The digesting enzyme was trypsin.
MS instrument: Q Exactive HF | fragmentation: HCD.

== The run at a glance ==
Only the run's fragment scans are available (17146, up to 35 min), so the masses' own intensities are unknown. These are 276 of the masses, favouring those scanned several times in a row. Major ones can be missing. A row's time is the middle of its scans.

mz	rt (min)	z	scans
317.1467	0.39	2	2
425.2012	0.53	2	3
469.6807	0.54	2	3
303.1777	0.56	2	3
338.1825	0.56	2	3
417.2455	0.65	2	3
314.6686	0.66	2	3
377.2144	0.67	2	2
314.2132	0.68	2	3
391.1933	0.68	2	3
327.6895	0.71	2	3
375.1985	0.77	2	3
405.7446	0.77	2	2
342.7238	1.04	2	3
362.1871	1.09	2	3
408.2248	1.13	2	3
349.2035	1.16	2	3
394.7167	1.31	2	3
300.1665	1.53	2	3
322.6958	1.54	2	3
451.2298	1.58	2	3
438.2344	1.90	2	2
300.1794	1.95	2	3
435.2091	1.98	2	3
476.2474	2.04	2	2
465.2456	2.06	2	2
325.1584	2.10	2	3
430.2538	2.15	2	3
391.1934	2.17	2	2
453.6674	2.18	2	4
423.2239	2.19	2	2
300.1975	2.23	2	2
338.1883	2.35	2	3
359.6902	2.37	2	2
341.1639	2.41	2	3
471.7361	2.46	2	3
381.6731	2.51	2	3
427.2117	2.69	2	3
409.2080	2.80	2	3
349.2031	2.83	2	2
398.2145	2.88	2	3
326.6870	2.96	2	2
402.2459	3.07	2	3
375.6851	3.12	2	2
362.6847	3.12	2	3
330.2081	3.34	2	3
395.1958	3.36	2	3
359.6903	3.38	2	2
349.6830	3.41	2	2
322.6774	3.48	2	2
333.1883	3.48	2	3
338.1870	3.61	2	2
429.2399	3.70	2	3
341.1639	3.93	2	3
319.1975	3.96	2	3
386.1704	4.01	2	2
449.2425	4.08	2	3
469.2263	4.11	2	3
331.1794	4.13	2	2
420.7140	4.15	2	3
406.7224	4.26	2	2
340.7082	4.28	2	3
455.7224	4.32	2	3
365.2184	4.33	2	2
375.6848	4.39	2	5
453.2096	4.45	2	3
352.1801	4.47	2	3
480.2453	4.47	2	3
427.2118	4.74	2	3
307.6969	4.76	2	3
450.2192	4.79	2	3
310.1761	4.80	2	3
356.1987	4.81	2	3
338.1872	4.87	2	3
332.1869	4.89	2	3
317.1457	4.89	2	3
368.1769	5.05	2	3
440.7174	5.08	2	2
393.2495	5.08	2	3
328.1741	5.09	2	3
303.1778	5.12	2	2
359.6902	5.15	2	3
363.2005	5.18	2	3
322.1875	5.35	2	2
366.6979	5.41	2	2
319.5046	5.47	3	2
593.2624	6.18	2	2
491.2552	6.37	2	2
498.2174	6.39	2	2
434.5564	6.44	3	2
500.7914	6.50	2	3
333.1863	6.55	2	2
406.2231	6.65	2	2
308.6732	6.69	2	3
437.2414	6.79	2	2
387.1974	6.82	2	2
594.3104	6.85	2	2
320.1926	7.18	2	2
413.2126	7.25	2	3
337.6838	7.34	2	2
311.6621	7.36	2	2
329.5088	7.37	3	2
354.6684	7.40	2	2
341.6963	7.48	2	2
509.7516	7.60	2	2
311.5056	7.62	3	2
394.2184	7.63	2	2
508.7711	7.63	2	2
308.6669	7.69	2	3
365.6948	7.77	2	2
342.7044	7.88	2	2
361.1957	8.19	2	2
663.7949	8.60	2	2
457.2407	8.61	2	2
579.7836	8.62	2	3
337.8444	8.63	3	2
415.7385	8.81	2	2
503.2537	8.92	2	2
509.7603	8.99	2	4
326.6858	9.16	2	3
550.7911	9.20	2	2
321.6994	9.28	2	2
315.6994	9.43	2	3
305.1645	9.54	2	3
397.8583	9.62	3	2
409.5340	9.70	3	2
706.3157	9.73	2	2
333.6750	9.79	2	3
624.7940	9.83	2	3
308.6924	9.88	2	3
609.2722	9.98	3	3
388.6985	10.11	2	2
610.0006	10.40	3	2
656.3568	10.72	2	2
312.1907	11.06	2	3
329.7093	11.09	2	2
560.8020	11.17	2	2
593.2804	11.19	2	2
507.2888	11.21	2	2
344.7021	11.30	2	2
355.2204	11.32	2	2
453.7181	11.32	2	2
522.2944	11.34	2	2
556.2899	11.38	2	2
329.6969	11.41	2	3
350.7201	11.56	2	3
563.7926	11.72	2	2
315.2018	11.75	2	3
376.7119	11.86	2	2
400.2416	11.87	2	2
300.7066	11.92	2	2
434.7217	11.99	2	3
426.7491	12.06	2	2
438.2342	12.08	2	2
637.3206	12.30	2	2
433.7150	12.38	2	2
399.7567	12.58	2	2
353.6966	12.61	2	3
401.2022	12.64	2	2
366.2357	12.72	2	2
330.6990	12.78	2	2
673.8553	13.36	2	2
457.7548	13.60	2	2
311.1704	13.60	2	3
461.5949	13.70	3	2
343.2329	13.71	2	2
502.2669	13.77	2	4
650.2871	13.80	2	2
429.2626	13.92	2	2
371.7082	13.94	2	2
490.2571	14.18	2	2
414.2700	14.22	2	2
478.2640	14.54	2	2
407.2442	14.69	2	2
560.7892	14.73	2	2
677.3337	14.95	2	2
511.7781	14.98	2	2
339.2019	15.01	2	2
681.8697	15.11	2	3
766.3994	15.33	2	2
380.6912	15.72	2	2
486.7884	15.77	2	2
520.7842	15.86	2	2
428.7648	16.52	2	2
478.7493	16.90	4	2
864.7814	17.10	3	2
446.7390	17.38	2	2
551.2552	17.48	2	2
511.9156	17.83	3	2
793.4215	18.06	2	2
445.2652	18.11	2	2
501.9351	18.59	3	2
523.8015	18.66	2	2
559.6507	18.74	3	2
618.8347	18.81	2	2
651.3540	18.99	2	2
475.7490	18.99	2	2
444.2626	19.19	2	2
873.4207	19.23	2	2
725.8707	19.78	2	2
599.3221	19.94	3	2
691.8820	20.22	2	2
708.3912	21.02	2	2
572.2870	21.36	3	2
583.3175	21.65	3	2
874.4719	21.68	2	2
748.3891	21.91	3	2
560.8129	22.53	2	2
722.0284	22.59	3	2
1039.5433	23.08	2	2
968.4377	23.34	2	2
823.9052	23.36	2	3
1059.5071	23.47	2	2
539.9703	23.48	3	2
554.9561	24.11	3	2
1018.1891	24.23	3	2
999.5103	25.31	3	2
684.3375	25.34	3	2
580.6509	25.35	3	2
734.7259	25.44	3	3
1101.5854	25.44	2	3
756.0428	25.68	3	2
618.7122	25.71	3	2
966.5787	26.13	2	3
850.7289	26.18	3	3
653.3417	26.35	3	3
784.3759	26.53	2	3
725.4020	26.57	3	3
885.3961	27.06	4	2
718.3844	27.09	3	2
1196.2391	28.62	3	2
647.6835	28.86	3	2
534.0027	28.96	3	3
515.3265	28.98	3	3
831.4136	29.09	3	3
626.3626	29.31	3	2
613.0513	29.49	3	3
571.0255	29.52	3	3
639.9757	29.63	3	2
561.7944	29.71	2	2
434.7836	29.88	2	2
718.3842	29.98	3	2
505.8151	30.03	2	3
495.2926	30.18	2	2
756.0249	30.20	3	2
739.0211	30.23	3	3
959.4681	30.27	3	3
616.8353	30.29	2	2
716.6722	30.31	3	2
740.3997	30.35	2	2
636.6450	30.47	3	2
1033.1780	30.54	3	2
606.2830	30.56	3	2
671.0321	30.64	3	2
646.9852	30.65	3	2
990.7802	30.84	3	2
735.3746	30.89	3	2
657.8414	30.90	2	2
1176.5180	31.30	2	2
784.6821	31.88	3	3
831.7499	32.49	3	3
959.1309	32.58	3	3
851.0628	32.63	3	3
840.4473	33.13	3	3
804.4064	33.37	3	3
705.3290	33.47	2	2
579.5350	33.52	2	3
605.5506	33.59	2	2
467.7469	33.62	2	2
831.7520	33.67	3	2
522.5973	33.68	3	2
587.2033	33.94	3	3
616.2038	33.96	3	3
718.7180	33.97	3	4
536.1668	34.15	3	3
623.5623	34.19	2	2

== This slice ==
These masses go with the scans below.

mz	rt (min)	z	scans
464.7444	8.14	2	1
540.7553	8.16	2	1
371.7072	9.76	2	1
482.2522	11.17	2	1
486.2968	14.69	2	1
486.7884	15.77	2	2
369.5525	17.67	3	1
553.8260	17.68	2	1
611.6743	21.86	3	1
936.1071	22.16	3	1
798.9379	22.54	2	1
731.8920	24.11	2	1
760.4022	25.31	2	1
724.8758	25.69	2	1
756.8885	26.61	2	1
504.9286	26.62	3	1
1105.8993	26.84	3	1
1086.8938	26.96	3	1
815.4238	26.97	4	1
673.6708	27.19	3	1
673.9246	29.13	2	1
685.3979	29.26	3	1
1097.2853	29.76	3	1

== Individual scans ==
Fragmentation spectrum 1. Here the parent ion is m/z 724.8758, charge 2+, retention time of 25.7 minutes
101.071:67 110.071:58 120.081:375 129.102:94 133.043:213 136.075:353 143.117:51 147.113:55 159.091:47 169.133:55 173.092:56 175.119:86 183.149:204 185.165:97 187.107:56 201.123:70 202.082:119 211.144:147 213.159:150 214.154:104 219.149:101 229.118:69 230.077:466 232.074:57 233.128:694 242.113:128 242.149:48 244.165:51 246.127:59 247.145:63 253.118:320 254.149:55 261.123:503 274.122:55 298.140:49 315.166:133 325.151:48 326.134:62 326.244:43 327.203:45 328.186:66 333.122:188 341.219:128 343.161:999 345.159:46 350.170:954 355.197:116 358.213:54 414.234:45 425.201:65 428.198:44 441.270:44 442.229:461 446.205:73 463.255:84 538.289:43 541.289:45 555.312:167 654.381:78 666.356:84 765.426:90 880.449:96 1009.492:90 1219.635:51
Annotation:
ion	m/z
y2	253.118
y3	350.170
y4	463.255
b2	230.077
b3	343.161
b4	442.229
b5	555.312
b6	654.381
b3-H2O	325.151
b3-NH3	326.134
b4-NH3	425.201
b5-NH3	538.289
a2	202.082
a3	315.166
a4	414.234
int TA	173.092
int LP-CO	183.149
int LV-CO	185.165
int VT	201.123
int LP	211.144
int LV	213.159
int DL	229.118
int AC[Carbamidomethyl]	232.074
int PY-CO	233.128
int C[Carbamidomethyl]L-CO	246.127
int PY	261.123
int C[Carbamidomethyl]L	274.122
int LVL	326.244
int DLV	328.186
int TAC[Carbamidomethyl]	333.122
int AC[Carbamidomethyl]L	345.159
int DLVL	441.270
int TAC[Carbamidomethyl]L	446.205
immonium C(cam)	133.043
immonium Y	136.075
Likeliest peptide: NDLVLVTAC[Carbamidomethyl]LPYA 99%

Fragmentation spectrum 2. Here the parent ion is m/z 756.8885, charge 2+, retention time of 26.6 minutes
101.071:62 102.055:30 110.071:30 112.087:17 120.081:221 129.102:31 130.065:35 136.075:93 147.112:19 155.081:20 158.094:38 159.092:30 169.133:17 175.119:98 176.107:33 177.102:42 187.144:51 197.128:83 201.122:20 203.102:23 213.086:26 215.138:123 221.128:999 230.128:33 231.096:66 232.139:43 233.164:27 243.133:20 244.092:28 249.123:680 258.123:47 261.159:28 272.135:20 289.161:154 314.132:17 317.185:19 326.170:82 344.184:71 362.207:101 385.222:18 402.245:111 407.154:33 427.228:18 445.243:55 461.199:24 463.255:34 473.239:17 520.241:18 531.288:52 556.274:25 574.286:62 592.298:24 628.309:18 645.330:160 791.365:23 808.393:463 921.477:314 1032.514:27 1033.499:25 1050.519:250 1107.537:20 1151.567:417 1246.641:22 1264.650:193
Annotation:
ion	m/z
y1	175.119
y2	232.139
y3	289.161
y4	402.245
y5	531.288
y6	645.330
y7	808.393
y8	921.477
y9	1050.519
y10	1151.567
y11	1264.650
b2	249.123
b3	362.207
b4	463.255
b5	592.298
y1-NH3	158.094
y3-NH3	272.135
y4-NH3	385.222
y6-NH3	628.309
y7-NH3	791.365
y9-H2O	1032.514
y9-NH3	1033.499
y11-H2O	1246.641
b4-H2O	445.243
b5-H2O	574.286
a2	221.128
int LT-CO	187.144
int LT-H2O	197.128
int TE-CO	203.102
int TE-H2O	213.086
int LT	215.138
int TE	231.096
int FL-CO	233.164
int EI	243.133
int NE	244.092
int FL	261.159
int YNE	407.154
int EIYN	520.241
immonium E	102.055
immonium R-NH3	112.087
immonium F	120.081
immonium Y	136.075
Likeliest peptide: TFLTEIYNEIGGR 99%

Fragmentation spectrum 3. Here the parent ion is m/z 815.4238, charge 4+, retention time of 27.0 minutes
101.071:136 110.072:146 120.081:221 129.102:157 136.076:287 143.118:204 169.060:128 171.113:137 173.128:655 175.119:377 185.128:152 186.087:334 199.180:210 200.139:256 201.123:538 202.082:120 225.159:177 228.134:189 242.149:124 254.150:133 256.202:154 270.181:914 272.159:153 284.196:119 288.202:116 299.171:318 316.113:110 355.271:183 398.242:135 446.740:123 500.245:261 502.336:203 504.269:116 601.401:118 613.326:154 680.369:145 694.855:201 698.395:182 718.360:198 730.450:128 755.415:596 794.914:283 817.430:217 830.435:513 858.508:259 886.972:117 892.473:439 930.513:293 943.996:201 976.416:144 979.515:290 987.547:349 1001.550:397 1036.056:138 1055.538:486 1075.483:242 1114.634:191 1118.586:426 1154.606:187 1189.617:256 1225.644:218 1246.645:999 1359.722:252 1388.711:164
Annotation:
ion	m/z
y1	175.119
y6	698.395
y7	755.415
y8	892.473
y8(2+)	446.740
y9	1055.538
y10	1154.606
y11	1225.644
y11(2+)	613.326
y12	1388.711
y12(2+)	694.855
y14(2+)	794.914
y15(2+)	830.435
y16(2+)	886.972
y17(2+)	943.996
y18(2+)	979.515
y19(2+)	1036.056
b2	186.087
b5	500.245
b9	976.416
b10	1075.483
b2-NH3	169.060
int IAS-H2O	254.150
int IAS	272.159
int LAN	299.171
immonium Q	101.071
immonium H	110.072
immonium Y	136.076
Likeliest peptide: ANSNIC[Carbamidomethyl]TSQVLLANIASLYAVYHGPQGLQR 99%
Probably mixed in: VGIIGAMEQEVTLLR/2 at m/z 814.96, with b3 270.181, y2 288.202, y4 502.336, y5 601.401, y6 730.450, y7 858.508, y8 987.547, y9 1118.586, y10 1189.617, y11 1246.645, y12 1359.722

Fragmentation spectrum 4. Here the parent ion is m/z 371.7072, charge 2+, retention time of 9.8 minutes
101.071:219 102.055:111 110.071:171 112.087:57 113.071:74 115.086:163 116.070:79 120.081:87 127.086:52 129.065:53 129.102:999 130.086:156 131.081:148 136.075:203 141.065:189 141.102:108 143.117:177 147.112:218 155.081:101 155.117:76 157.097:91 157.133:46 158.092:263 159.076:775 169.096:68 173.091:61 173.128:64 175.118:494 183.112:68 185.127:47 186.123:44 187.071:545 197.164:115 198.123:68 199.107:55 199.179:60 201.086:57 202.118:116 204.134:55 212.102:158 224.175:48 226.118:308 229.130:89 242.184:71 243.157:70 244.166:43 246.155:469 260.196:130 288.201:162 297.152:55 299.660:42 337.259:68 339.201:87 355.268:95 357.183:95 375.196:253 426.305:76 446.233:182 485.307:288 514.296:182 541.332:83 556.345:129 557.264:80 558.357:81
Annotation:
ion	m/z
y1	147.112
y2	260.196
y4	485.307
y4(2+)	243.157
y5	556.345
b2	187.071
y1-H2O	129.102
y1-NH3	130.086
y2-H2O	242.184
a2	159.076
int APQ	297.152
int PQL	339.201
immonium Q	101.071
Likeliest peptide: DAAPQLK 90%

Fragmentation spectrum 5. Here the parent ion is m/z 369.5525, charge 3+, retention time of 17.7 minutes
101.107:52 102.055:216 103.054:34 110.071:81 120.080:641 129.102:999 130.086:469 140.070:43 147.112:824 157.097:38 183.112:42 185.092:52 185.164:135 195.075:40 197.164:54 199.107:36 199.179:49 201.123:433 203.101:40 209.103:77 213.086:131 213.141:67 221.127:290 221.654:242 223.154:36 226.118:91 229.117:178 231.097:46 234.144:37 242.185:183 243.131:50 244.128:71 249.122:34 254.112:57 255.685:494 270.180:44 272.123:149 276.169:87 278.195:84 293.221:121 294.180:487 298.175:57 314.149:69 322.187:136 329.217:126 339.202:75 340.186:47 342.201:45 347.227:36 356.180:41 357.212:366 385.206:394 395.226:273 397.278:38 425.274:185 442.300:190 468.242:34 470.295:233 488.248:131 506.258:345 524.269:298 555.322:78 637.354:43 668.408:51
Annotation:
ion	m/z
y1	147.112
y2	294.180
y3	395.226
y4	524.269
y5	637.354
b2	242.185
b3	357.212
b4	470.295
y1-H2O	129.102
y1-NH3	130.086
y2-H2O	276.169
y4-H2O	506.258
b3-H2O	339.202
b3-NH3	340.186
a3	329.217
a4	442.300
int DI-CO	201.123
int ET-CO	203.101
int ET-H2O	213.086
int TF-CO	221.127
int DI	229.117
int ET	231.097
int LE	243.131
int KD	244.128
int TF	249.122
int DIL	342.201
immonium K	101.107
immonium E	102.055
immonium F	120.080
Likeliest peptide: LKDILETFK 99%

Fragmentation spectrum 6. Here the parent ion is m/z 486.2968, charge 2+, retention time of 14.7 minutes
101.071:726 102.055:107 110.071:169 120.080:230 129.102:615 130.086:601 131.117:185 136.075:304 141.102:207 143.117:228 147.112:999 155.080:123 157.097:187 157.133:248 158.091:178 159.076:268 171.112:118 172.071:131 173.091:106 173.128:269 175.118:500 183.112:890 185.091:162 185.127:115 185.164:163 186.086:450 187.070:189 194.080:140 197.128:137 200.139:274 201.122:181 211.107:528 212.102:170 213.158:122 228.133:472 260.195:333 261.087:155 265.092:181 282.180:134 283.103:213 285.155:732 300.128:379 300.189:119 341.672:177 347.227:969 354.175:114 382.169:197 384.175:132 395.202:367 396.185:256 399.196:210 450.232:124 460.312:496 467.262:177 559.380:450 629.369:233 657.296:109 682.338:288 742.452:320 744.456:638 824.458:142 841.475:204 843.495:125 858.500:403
Annotation:
ion	m/z
y1	147.112
y2	260.195
y3	347.227
y4	460.312
y5	559.380
y7	744.456
y8	858.500
b2	228.133
b3	285.155
y1-H2O	129.102
y1-NH3	130.086
y8-NH3	841.475
b2-NH3	211.107
b4-H2O	395.202
b4-NH3	396.185
a2	200.139
int GQ-CO	158.091
int NG	172.071
int IS-CO	173.128
int IS-H2O	183.112
int VI-CO	185.164
int GQ	186.086
int IS	201.122
int VI	213.158
int VIS-H2O	282.180
int NGQ	300.128
int VIS	300.189
int NGQV	399.196
immonium Q	101.071
Likeliest peptide: LNGQVISIK 99%

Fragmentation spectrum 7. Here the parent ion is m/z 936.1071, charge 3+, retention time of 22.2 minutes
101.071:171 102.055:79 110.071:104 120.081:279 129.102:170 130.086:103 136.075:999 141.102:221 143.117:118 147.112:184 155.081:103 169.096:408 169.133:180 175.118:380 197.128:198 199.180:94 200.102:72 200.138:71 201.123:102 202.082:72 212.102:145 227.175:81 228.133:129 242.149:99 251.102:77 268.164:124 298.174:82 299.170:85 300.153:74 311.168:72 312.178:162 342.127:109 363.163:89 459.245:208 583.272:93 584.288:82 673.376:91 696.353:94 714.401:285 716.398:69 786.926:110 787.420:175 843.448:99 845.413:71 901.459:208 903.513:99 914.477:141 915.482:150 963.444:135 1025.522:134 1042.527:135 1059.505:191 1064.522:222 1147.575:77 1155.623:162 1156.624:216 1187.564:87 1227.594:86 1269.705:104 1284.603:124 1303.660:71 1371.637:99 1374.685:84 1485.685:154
Annotation:
ion	m/z
y1	175.118
y2	312.178
y3	459.245
y5	673.376
y6	787.420
y7	901.459
y8	1064.522
y9	1227.594
y10	1284.603
y11	1371.637
y12	1485.685
b2	169.096
b3	268.164
b8	845.413
b10	1059.505
a2	141.102
int PV-CO	169.133
int PV	197.128
int NS	202.082
immonium Q	101.071
immonium H	110.071
immonium F	120.081
immonium Y	136.075
Likeliest peptide: APVSTQNFVDYVNSGYYNNTIFHR 99%
Probably mixed in: ATEGELLLQAEPEDLIK/2 at m/z 934.99, with y1 147.112, y6 714.401, y7 843.448, y8 914.477, y10 1155.623

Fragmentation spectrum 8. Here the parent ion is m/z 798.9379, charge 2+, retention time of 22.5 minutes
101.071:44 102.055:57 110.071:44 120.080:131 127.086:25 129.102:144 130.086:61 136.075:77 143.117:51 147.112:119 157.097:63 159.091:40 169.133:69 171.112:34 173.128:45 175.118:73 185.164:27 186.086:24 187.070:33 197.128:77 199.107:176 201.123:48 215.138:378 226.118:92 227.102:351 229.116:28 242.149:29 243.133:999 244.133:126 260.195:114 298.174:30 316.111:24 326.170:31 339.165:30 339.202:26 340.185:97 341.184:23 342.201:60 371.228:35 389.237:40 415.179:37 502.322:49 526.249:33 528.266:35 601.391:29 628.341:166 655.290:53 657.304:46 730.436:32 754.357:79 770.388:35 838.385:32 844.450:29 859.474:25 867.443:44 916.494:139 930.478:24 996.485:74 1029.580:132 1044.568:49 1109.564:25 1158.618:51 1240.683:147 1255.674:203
Annotation:
ion	m/z
y1	147.112
y2	260.195
y3	389.237
y4	502.322
y5	601.391
y6	730.436
y7	859.474
y8	916.494
y9	1029.580
y10	1158.618
y11	1255.674
y11(2+)	628.341
b2	243.133
b3	342.201
b8	867.443
b9	996.485
y1-H2O	129.102
y1-NH3	130.086
y3-H2O	371.228
a2	215.138
int IG-CO	143.117
int VP-CO	169.133
int IG	171.112
int GE	187.070
int VP	197.128
int PE-CO	199.107
int EV-CO	201.123
int PE	227.102
int EV	229.116
int GEE	316.111
int EVP	326.170
int PEI	340.185
int GEEV	415.179
int PEIGE	526.249
int PEIGEE	655.290
immonium E	102.055
Likeliest peptide: IEVPEIGEEVIEIK 99%

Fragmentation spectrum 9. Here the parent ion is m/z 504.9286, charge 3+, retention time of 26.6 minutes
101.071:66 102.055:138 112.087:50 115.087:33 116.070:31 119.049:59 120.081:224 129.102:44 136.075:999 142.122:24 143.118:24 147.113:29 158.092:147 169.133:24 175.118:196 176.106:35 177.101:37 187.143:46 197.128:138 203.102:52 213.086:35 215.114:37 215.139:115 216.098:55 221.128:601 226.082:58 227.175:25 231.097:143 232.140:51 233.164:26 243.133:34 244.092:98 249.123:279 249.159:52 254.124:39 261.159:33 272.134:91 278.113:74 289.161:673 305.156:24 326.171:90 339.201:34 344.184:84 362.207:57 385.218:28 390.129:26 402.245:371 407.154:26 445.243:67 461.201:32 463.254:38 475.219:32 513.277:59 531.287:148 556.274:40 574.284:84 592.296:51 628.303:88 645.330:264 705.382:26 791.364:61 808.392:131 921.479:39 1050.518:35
Same neutral mass as scan 2, in a different charge state and at about the same time. The peaks in common include scan 2's y2, y3, y4, y5, y6, y7, y8 and y9.
Annotation:
ion	m/z
y1	175.118
y2	232.140
y3	289.161
y4	402.245
y5	531.287
y6	645.330
y7	808.392
y8	921.479
y9	1050.518
b2	249.123
b3	362.207
b4	463.254
b5	592.296
b6	705.382
y1-NH3	158.092
y2-NH3	215.114
y3-NH3	272.134
y4-NH3	385.218
y5-H2O	513.277
y6-NH3	628.303
y7-NH3	791.364
b4-H2O	445.243
b5-H2O	574.284
a2	221.128
int LT-CO	187.143
int LT-H2O	197.128
int TE-CO	203.102
int TE-H2O	213.086
int LT	215.139
int NE-CO	216.098
int NE-H2O	226.082
int TE	231.097
int FL-CO	233.164
int EI	243.133
int NE	244.092
int FL	261.159
int YN	278.113
int YNE	407.154
immonium E	102.055
immonium R-NH3	112.087
immonium F	120.081
immonium Y	136.075
Likeliest peptide: TFLTEIYNEIGGR 99%

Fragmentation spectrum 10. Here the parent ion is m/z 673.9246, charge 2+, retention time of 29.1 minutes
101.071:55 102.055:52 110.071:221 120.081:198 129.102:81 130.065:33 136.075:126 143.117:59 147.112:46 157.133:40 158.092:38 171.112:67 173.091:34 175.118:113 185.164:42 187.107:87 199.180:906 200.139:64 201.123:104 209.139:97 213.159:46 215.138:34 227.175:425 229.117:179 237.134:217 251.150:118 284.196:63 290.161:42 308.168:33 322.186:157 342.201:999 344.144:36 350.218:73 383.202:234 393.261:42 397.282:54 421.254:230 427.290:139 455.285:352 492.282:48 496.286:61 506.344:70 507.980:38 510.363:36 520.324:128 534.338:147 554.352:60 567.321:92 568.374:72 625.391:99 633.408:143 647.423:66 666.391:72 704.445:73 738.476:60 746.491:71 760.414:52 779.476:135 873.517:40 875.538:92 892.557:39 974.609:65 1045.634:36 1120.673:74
Annotation:
ion	m/z
y4	383.202
y5	496.286
y6	567.321
y7	666.391
y8	779.476
y9	892.557
y11	1120.673
b2	227.175
b3	342.201
b4	455.285
b5	568.374
a2	199.180
a4	427.290
int VA-CO	143.117
int VA	171.112
int LV-CO	185.164
int ID-CO	201.123
int HV-CO	209.139
int LV	213.159
int ID	229.117
int HV	237.134
int LH	251.150
int LVA	284.196
int HVA	308.168
int ALH	322.186
int LHV	350.218
int ILVA	397.282
int VALH	421.254
immonium H	110.071
Likeliest peptide: LIDLILVALHVAG 99%

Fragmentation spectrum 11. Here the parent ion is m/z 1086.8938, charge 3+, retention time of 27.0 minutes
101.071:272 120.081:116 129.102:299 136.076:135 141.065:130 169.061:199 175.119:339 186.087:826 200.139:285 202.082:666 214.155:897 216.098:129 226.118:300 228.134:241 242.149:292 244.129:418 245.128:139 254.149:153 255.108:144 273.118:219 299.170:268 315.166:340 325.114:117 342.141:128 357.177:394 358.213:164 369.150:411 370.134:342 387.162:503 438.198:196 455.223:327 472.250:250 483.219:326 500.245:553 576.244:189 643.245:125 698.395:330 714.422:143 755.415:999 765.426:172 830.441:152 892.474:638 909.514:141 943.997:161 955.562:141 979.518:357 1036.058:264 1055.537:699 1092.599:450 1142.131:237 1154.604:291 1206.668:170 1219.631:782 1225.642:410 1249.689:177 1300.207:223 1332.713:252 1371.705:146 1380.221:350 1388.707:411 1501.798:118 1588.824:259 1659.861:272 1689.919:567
The same neutral mass as scan 3, in a different charge state and at about the same time. Recurring here: that scan's y9, y10, y11, y12, y15(2+), y17(2+), y18(2+) and y19(2+).
Annotation:
ion	m/z
y1	175.119
y6	698.395
y7	755.415
y8	892.474
y9	1055.537
y10	1154.604
y11	1225.642
y12	1388.707
y13	1501.798
y14	1588.824
y15	1659.861
y15(2+)	830.441
y17(2+)	943.997
y18(2+)	979.518
y19(2+)	1036.058
y20(2+)	1092.599
y21(2+)	1142.131
y23(2+)	1249.689
y24(2+)	1300.207
y25(2+)	1380.221
b2	186.087
b3	273.118
b4	387.162
b5	500.245
b2-NH3	169.061
b3-H2O	255.108
b4-H2O	369.150
b4-NH3	370.134
b5-NH3	483.219
b6-NH3	643.245
a5	472.250
int NI-CO	200.139
int NS	202.082
int LQ-CO	214.155
int SQ	216.098
int PQ	226.118
int NI	228.134
int LQ	242.149
int LAN	299.170
int SNI	315.166
immonium Q	101.071
immonium Y	136.076
Likeliest peptide: ANSNIC[Carbamidomethyl]TSQVLLANIASLYAVYHGPQGLQR 99%

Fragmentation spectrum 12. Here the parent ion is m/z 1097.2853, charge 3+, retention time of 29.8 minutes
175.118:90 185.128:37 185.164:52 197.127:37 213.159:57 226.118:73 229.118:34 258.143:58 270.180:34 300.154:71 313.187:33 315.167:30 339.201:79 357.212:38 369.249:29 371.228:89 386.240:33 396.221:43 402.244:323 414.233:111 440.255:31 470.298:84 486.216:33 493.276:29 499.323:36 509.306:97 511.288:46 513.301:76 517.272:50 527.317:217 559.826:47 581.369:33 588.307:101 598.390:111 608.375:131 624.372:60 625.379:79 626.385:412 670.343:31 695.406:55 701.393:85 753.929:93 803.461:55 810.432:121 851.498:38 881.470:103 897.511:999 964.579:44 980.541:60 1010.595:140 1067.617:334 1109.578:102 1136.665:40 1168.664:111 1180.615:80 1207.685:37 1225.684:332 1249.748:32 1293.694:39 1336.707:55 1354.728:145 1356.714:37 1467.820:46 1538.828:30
Annotation: none
Likeliest peptide: unidentified

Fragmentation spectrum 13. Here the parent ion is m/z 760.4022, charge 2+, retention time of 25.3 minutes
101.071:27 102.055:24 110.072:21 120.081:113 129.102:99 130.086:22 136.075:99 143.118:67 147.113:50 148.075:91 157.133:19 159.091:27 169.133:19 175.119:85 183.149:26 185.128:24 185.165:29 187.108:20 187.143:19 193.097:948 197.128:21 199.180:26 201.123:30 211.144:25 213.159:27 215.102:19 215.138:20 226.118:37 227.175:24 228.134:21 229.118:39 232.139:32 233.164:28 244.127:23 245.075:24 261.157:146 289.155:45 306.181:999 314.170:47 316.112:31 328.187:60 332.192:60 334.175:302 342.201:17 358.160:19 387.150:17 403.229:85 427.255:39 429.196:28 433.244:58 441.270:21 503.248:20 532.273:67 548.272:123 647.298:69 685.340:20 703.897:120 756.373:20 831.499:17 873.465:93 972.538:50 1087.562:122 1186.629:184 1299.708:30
Annotation:
ion	m/z
y1	147.113
y2	261.157
y3	332.192
y4	403.229
y5	532.273
y6	647.298
y8	873.465
y9	972.538
y10	1087.562
y11	1186.629
y12	1299.708
b2	334.175
b3	433.244
b4	548.272
y1-H2O	129.102
y1-NH3	130.086
y2-NH3	244.127
a1	193.097
a2	306.181
int LV-CO	185.165
int VD-CO	187.108
int IL-CO	199.180
int LD-CO	201.123
int LV	213.159
int VD	215.102
int IL	227.175
int LD	229.118
int DE	245.075
int VDV	314.170
int DEA	316.112
int LVD	328.187
int ILD	342.201
int LDE	358.160
int DEAA	387.150
int LVDV	427.255
int LDEA	429.196
int DVIL	441.270
immonium E	102.055
immonium Y	136.075
Likeliest peptide: [Carbamidomethyl]-YLVDVILDEAANK 85%

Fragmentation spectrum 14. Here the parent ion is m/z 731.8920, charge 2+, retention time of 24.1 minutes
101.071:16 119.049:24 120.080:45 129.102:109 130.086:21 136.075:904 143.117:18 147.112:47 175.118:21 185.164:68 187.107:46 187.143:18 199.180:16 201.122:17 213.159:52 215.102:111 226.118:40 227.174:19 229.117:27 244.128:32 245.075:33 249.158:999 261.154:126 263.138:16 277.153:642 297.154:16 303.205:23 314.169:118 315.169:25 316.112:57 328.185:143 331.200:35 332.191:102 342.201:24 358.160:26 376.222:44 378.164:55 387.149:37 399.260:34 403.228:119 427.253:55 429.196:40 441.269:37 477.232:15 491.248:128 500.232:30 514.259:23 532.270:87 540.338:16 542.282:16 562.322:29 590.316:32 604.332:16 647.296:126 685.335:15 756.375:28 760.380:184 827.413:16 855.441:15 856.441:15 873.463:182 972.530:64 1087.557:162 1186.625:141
Compared with scan 13, this peptide measures about 57.02 Da lighter. Recurring here: that scan's y3, y4, y5, y6, y8, y9, y10 and y11. Shifted by that mass: that scan's b2 to 277.153, b3 to 376.222, b4 to 491.248.
Annotation:
ion	m/z
y1	147.112
y2	261.154
y3	332.191
y4	403.228
y5	532.270
y6	647.296
y7	760.380
y8	873.463
y9	972.530
y10	1087.557
y11	1186.625
b2	277.153
b3	376.222
b4	491.248
b5	590.316
y1-H2O	129.102
y1-NH3	130.086
y2-NH3	244.128
y5-H2O	514.259
y8-NH3	856.441
a2	249.158
a5	562.322
int LV-CO	185.164
int VD-CO	187.107
int IL-CO	199.180
int LD-CO	201.122
int LV	213.159
int VD	215.102
int IL	227.174
int LD	229.117
int DE	245.075
int VDV	314.169
int DEA	316.112
int LVD	328.185
int ILD	342.201
int LDE	358.160
int DEAA	387.149
int LVDV	427.253
int LDEA	429.196
int DVIL	441.269
immonium Y	136.075
Likeliest peptide: YLVDVILDEAANK 99%

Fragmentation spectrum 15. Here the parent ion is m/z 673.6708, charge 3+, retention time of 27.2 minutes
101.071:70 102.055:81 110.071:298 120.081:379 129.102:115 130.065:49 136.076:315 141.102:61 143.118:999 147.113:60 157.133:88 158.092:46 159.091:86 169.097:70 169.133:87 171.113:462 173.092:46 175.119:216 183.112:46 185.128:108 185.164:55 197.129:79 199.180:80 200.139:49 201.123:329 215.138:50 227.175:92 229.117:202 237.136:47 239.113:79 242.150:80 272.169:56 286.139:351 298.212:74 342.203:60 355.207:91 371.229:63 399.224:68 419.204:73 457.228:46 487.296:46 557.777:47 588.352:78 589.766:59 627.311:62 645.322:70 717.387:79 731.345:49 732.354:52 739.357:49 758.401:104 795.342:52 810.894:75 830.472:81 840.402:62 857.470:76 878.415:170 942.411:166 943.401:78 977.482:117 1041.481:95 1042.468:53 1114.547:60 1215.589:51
Annotation:
ion	m/z
y1	175.119
y2	272.169
y3	419.204
y6	795.342
y7	942.411
y8	1041.481
y9(2+)	589.766
y13(2+)	810.894
b2	171.113
b3	286.139
b4	399.224
y1-NH3	158.092
y3-CH4SO	355.207
y6-CH4SO	731.345
y7-CH4SO	878.415
y8-CH4SO	977.482
y9-CH4SO	1114.547
y9-CH4SO(2+)	557.777
y10-CH4SO	1215.589
a2	143.118
a4	371.229
int IT-H2O	197.129
int IL-CO	199.180
int LD-CO	201.123
int IT	215.138
int IL	227.175
int LD	229.117
int HV	237.136
int TH	239.113
int LDI	342.203
int DILD	457.228
immonium H	110.071
immonium F	120.081
Likeliest peptide: GLDILDITHVFNFDM[Oxidation]PR 99%

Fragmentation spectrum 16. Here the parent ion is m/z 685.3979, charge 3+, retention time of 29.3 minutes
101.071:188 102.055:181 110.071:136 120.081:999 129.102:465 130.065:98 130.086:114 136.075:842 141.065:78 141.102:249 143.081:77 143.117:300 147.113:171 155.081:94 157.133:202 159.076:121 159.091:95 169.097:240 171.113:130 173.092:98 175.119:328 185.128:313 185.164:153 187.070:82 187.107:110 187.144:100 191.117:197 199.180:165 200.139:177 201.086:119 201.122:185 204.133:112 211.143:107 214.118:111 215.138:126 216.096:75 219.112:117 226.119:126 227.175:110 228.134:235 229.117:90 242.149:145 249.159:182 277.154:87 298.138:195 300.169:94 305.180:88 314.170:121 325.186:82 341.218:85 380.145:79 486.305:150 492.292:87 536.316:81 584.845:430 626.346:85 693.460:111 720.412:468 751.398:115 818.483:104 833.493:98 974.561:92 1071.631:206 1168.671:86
Annotation:
ion	m/z
y1	175.119
y4	492.292
y7	818.483
y9	974.561
y10	1071.631
y10(2+)	536.316
y11	1168.671
y11(2+)	584.845
b2	185.128
b3	314.170
b7	626.346
a2	157.133
int AGL	242.149
immonium E	102.055
immonium F	120.081
Likeliest peptide: LAELAAGLFPPGVLNVLFGR 90%

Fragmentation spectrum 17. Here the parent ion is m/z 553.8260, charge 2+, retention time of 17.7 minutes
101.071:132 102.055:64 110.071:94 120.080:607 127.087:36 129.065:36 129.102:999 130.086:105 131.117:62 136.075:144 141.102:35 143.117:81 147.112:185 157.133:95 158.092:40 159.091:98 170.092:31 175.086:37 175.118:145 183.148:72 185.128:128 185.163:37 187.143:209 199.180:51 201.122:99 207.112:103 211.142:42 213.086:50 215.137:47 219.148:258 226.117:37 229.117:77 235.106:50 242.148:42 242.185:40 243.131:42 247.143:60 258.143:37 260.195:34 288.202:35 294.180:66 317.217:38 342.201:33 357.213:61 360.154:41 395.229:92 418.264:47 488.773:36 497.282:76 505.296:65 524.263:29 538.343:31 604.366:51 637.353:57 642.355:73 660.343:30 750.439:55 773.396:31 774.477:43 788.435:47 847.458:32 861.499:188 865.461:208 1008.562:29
The same neutral mass as scan 5, in a different charge state and at about the same time. Shared peaks include that scan's b2, b3, y1, y2, y3, y4 and y5.
Annotation:
ion	m/z
y1	147.112
y2	294.180
y3	395.229
y4	524.263
y5	637.353
y6	750.439
y7	865.461
y8(2+)	497.282
b2	242.185
b3	357.213
y1-H2O	129.102
y1-NH3	130.086
y7-H2O	847.458
y8-NH3(2+)	488.773
int DIL	342.201
immonium E	102.055
immonium F	120.080
Likeliest peptide: LKDILETFK 99%

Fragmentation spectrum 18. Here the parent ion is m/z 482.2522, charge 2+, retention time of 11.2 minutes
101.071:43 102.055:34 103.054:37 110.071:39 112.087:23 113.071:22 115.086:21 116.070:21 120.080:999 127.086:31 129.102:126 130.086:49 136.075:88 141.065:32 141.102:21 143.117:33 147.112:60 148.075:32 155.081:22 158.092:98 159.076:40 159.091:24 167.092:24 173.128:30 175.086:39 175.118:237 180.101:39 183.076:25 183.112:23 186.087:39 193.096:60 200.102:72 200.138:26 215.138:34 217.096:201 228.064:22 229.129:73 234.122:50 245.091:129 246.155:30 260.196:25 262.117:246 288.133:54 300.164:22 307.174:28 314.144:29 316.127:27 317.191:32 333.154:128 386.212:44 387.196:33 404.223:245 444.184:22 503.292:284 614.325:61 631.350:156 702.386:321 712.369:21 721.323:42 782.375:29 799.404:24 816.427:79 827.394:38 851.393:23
Annotation:
ion	m/z
y1	175.118
y3	404.223
y4	503.292
y5	631.350
b2	186.087
b3	333.154
y3-H2O	386.212
y3-NH3	387.196
y5-NH3	614.325
y5-H2O(2+)	307.174
b3-NH3	316.127
b4-NH3	444.184
a1	101.071
a2	158.092
immonium R-NH3	112.087
immonium F	120.080
Likeliest peptide: QGFQVTQR 80%

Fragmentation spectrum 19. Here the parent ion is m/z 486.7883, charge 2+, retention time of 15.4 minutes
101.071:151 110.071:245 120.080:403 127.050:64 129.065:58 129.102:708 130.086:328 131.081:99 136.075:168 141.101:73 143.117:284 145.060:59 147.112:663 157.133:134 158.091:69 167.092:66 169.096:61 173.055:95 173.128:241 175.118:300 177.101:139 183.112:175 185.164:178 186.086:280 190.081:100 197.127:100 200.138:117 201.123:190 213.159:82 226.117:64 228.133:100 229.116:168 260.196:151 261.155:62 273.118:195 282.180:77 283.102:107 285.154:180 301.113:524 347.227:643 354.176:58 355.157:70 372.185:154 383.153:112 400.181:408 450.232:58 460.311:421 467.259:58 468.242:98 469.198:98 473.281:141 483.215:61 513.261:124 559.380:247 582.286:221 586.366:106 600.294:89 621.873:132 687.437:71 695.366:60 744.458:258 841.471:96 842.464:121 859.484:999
Against scan 6, the neutral mass is about 0.98 Da heavier. Shared peaks include scan 6's y1, y2, y3, y4, y5 and y7. Shifted by that mass: that scan's b2 to 229.116, y8 to 859.484.
Annotation:
ion	m/z
y1	147.112
y2	260.196
y3	347.227
y4	460.311
y5	559.380
y6	687.437
y7	744.458
y8	859.484
b2	229.116
b5	513.261
y1-H2O	129.102
y1-NH3	130.086
y8-H2O	841.471
y8-NH3	842.464
b7-H2O	695.366
a2	201.123
int GQV	285.154
int N[Deamidated]GQ	301.113
int N[Deamidated]GQV	400.181
immonium Q	101.071
Likeliest peptide: LN[Deamidated]GQVISIK 99%

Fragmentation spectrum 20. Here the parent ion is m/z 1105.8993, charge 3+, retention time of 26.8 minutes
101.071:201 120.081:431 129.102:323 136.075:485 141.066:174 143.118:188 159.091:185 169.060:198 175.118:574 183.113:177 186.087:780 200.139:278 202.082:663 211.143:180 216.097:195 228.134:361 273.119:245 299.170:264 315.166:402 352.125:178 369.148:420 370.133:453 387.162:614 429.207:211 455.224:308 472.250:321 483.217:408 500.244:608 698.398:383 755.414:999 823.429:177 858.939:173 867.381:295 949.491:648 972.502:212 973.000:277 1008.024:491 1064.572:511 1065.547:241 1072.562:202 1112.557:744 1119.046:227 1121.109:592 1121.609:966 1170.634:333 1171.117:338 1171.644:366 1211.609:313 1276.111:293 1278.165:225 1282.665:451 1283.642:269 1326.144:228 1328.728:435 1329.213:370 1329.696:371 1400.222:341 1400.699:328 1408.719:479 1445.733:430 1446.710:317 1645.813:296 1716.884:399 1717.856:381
Against scan 3, this peptide measures about 57.01 Da heavier. Shared peaks include that scan's b2, b5, y1, y6 and y7. Shifted by that mass: scan 3's y8 to 949.491, y9 to 1112.557, y10 to 1211.609, y11 to 1282.665, y12 to 1445.733.
Annotation:
ion	m/z
y1	175.118
y6	698.398
y7	755.414
y8	949.491
y9	1112.557
y10	1211.609
y11	1282.665
y12	1445.733
y14	1645.813
y14(2+)	823.429
y15	1716.884
y15(2+)	858.939
y17(2+)	972.502
y18(2+)	1008.024
y19(2+)	1064.572
y20(2+)	1121.109
y21(2+)	1170.634
y23(2+)	1278.165
y24(2+)	1328.728
y25(2+)	1408.719
b2	186.087
b3	273.119
b4	387.162
b5	500.244
y25-NH3(2+)	1400.222
b2-NH3	169.060
b4-H2O	369.148
b4-NH3	370.133
b5-NH3	483.217
b12-H2O	1283.642
a5	472.250
int NI-CO	200.139
int NS	202.082
int SQ	216.097
int NI	228.134
int LAN	299.170
int SNI	315.166
int NSNI	429.207
immonium Q	101.071
immonium Y	136.075
y17(2+) M+1	973.000
y20(2+) M+1	1121.609
Likeliest peptide: ANSNIC[Carbamidomethyl]TSQVLLANIASLYAVYH[Carbamidomethyl]GPQGLQR 75%

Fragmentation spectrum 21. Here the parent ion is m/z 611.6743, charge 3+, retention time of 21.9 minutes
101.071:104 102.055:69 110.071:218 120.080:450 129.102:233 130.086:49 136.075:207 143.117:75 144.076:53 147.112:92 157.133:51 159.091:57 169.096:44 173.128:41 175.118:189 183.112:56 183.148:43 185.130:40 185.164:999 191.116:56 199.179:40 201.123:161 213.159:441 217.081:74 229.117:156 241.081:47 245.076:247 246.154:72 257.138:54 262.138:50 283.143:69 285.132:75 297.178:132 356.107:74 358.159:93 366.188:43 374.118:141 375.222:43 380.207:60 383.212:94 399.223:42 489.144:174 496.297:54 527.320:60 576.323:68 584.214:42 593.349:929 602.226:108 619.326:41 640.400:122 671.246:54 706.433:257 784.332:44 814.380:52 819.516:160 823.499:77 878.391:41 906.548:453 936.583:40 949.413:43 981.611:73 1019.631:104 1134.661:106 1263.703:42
Annotation:
ion	m/z
y1	175.118
y2	246.154
y3	383.212
y4	496.297
y5	593.349
y5(2+)	297.178
y6	706.433
y7	819.516
y8	906.548
y9	1019.631
y10	1134.661
y11	1263.703
b2	213.159
b7	814.380
y3-NH3	366.188
y5-NH3	576.323
a2	185.164
int IS-CO	173.128
int IS-H2O	183.112
int IS	201.123
int DE-CO	217.081
int ID	229.117
int DE	245.076
int DEE-H2O	356.107
int IDE	358.159
int DEE	374.118
int DEED	489.144
immonium E	102.055
immonium H	110.071
Likeliest peptide: IVIDEEDISLLPLHAR 99%

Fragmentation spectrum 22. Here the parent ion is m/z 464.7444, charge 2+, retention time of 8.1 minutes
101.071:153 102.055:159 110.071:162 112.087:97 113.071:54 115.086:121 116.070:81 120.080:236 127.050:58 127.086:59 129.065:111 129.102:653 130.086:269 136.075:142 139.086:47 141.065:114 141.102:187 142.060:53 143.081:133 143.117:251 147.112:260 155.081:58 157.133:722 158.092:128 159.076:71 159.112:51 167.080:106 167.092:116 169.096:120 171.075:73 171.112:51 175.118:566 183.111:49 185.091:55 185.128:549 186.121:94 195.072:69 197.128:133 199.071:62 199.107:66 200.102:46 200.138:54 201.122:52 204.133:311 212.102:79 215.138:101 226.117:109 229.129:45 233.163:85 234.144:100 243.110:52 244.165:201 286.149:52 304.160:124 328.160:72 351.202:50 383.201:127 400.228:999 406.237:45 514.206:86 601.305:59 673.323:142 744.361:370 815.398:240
Annotation:
ion	m/z
y1	175.118
y3	400.228
y6	673.323
y7	744.361
y8	815.398
b2	185.128
y1-NH3	158.092
y2-NH3	286.149
y3-NH3	383.201
y6-H2O(2+)	328.160
a2	157.133
int AAG	200.102
immonium Q	101.071
immonium R-NH3	112.087
Likeliest peptide: IAAGTDPQR 99%

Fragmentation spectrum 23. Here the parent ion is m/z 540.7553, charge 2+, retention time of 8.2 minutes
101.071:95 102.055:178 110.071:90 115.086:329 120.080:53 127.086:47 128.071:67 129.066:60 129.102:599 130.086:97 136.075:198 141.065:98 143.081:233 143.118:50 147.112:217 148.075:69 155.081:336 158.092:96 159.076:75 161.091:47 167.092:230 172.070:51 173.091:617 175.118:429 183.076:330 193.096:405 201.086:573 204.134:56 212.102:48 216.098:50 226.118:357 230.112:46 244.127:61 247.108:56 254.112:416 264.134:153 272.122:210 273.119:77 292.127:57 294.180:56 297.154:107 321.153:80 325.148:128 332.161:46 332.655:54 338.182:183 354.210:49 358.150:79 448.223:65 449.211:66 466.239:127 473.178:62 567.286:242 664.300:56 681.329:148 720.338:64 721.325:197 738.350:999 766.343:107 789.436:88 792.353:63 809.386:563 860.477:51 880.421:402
Annotation:
ion	m/z
y1	175.118
y2	338.182
y3	466.239
y4	567.286
y5	681.329
y6	738.350
y7	809.386
y8	880.421
b2	201.086
b3	272.122
y1-NH3	158.092
y2-NH3	321.153
y3-NH3	449.211
y5-NH3	664.300
y5-H2O(2+)	332.161
y5-NH3(2+)	332.655
y6-H2O	720.338
y6-NH3	721.325
y7-NH3	792.353
b2-H2O	183.076
b3-H2O	254.112
b4-H2O	325.148
a1	102.055
a2	173.091
a3	244.127
int AA-CO	115.086
int AG	129.066
int AA	143.081
int GN	172.070
int TQ-H2O	212.102
int NT	216.098
int TQ	230.112
int QY-CO	264.134
int GNT	273.119
int QY	292.127
immonium Q	101.071
immonium Y	136.075
Likeliest peptide: EAAAGNTQYR 99%

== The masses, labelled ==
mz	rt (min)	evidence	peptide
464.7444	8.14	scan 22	IAAGTDPQR
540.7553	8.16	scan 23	EAAAGNTQYR
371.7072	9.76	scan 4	DAAPQLK
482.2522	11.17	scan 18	QGFQVTQR (uncertain)
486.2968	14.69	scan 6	LNGQVISIK
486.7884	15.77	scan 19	LN[Deamidated]GQVISIK
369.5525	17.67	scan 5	LKDILETFK
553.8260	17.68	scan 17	LKDILETFK
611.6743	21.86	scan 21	IVIDEEDISLLPLHAR
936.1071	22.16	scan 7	APVSTQNFVDYVNSGYYNNTIFHR
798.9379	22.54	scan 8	IEVPEIGEEVIEIK
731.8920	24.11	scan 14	YLVDVILDEAANK
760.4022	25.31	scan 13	[Carbamidomethyl]-YLVDVILDEAANK
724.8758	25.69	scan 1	NDLVLVTAC[Carbamidomethyl]LPYA
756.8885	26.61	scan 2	TFLTEIYNEIGGR
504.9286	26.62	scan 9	TFLTEIYNEIGGR
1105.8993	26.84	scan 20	ANSNIC[Carbamidomethyl]TSQVLLANIASLYAVYH[Carbamidomethyl]GPQGLQR (uncertain)
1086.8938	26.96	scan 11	ANSNIC[Carbamidomethyl]TSQVLLANIASLYAVYHGPQGLQR
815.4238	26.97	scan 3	ANSNIC[Carbamidomethyl]TSQVLLANIASLYAVYHGPQGLQR
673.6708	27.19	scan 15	GLDILDITHVFNFDM[Oxidation]PR
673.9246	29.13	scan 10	LIDLILVALHVAG
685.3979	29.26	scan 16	LAELAAGLFPPGVLNVLFGR
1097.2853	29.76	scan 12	unlabelled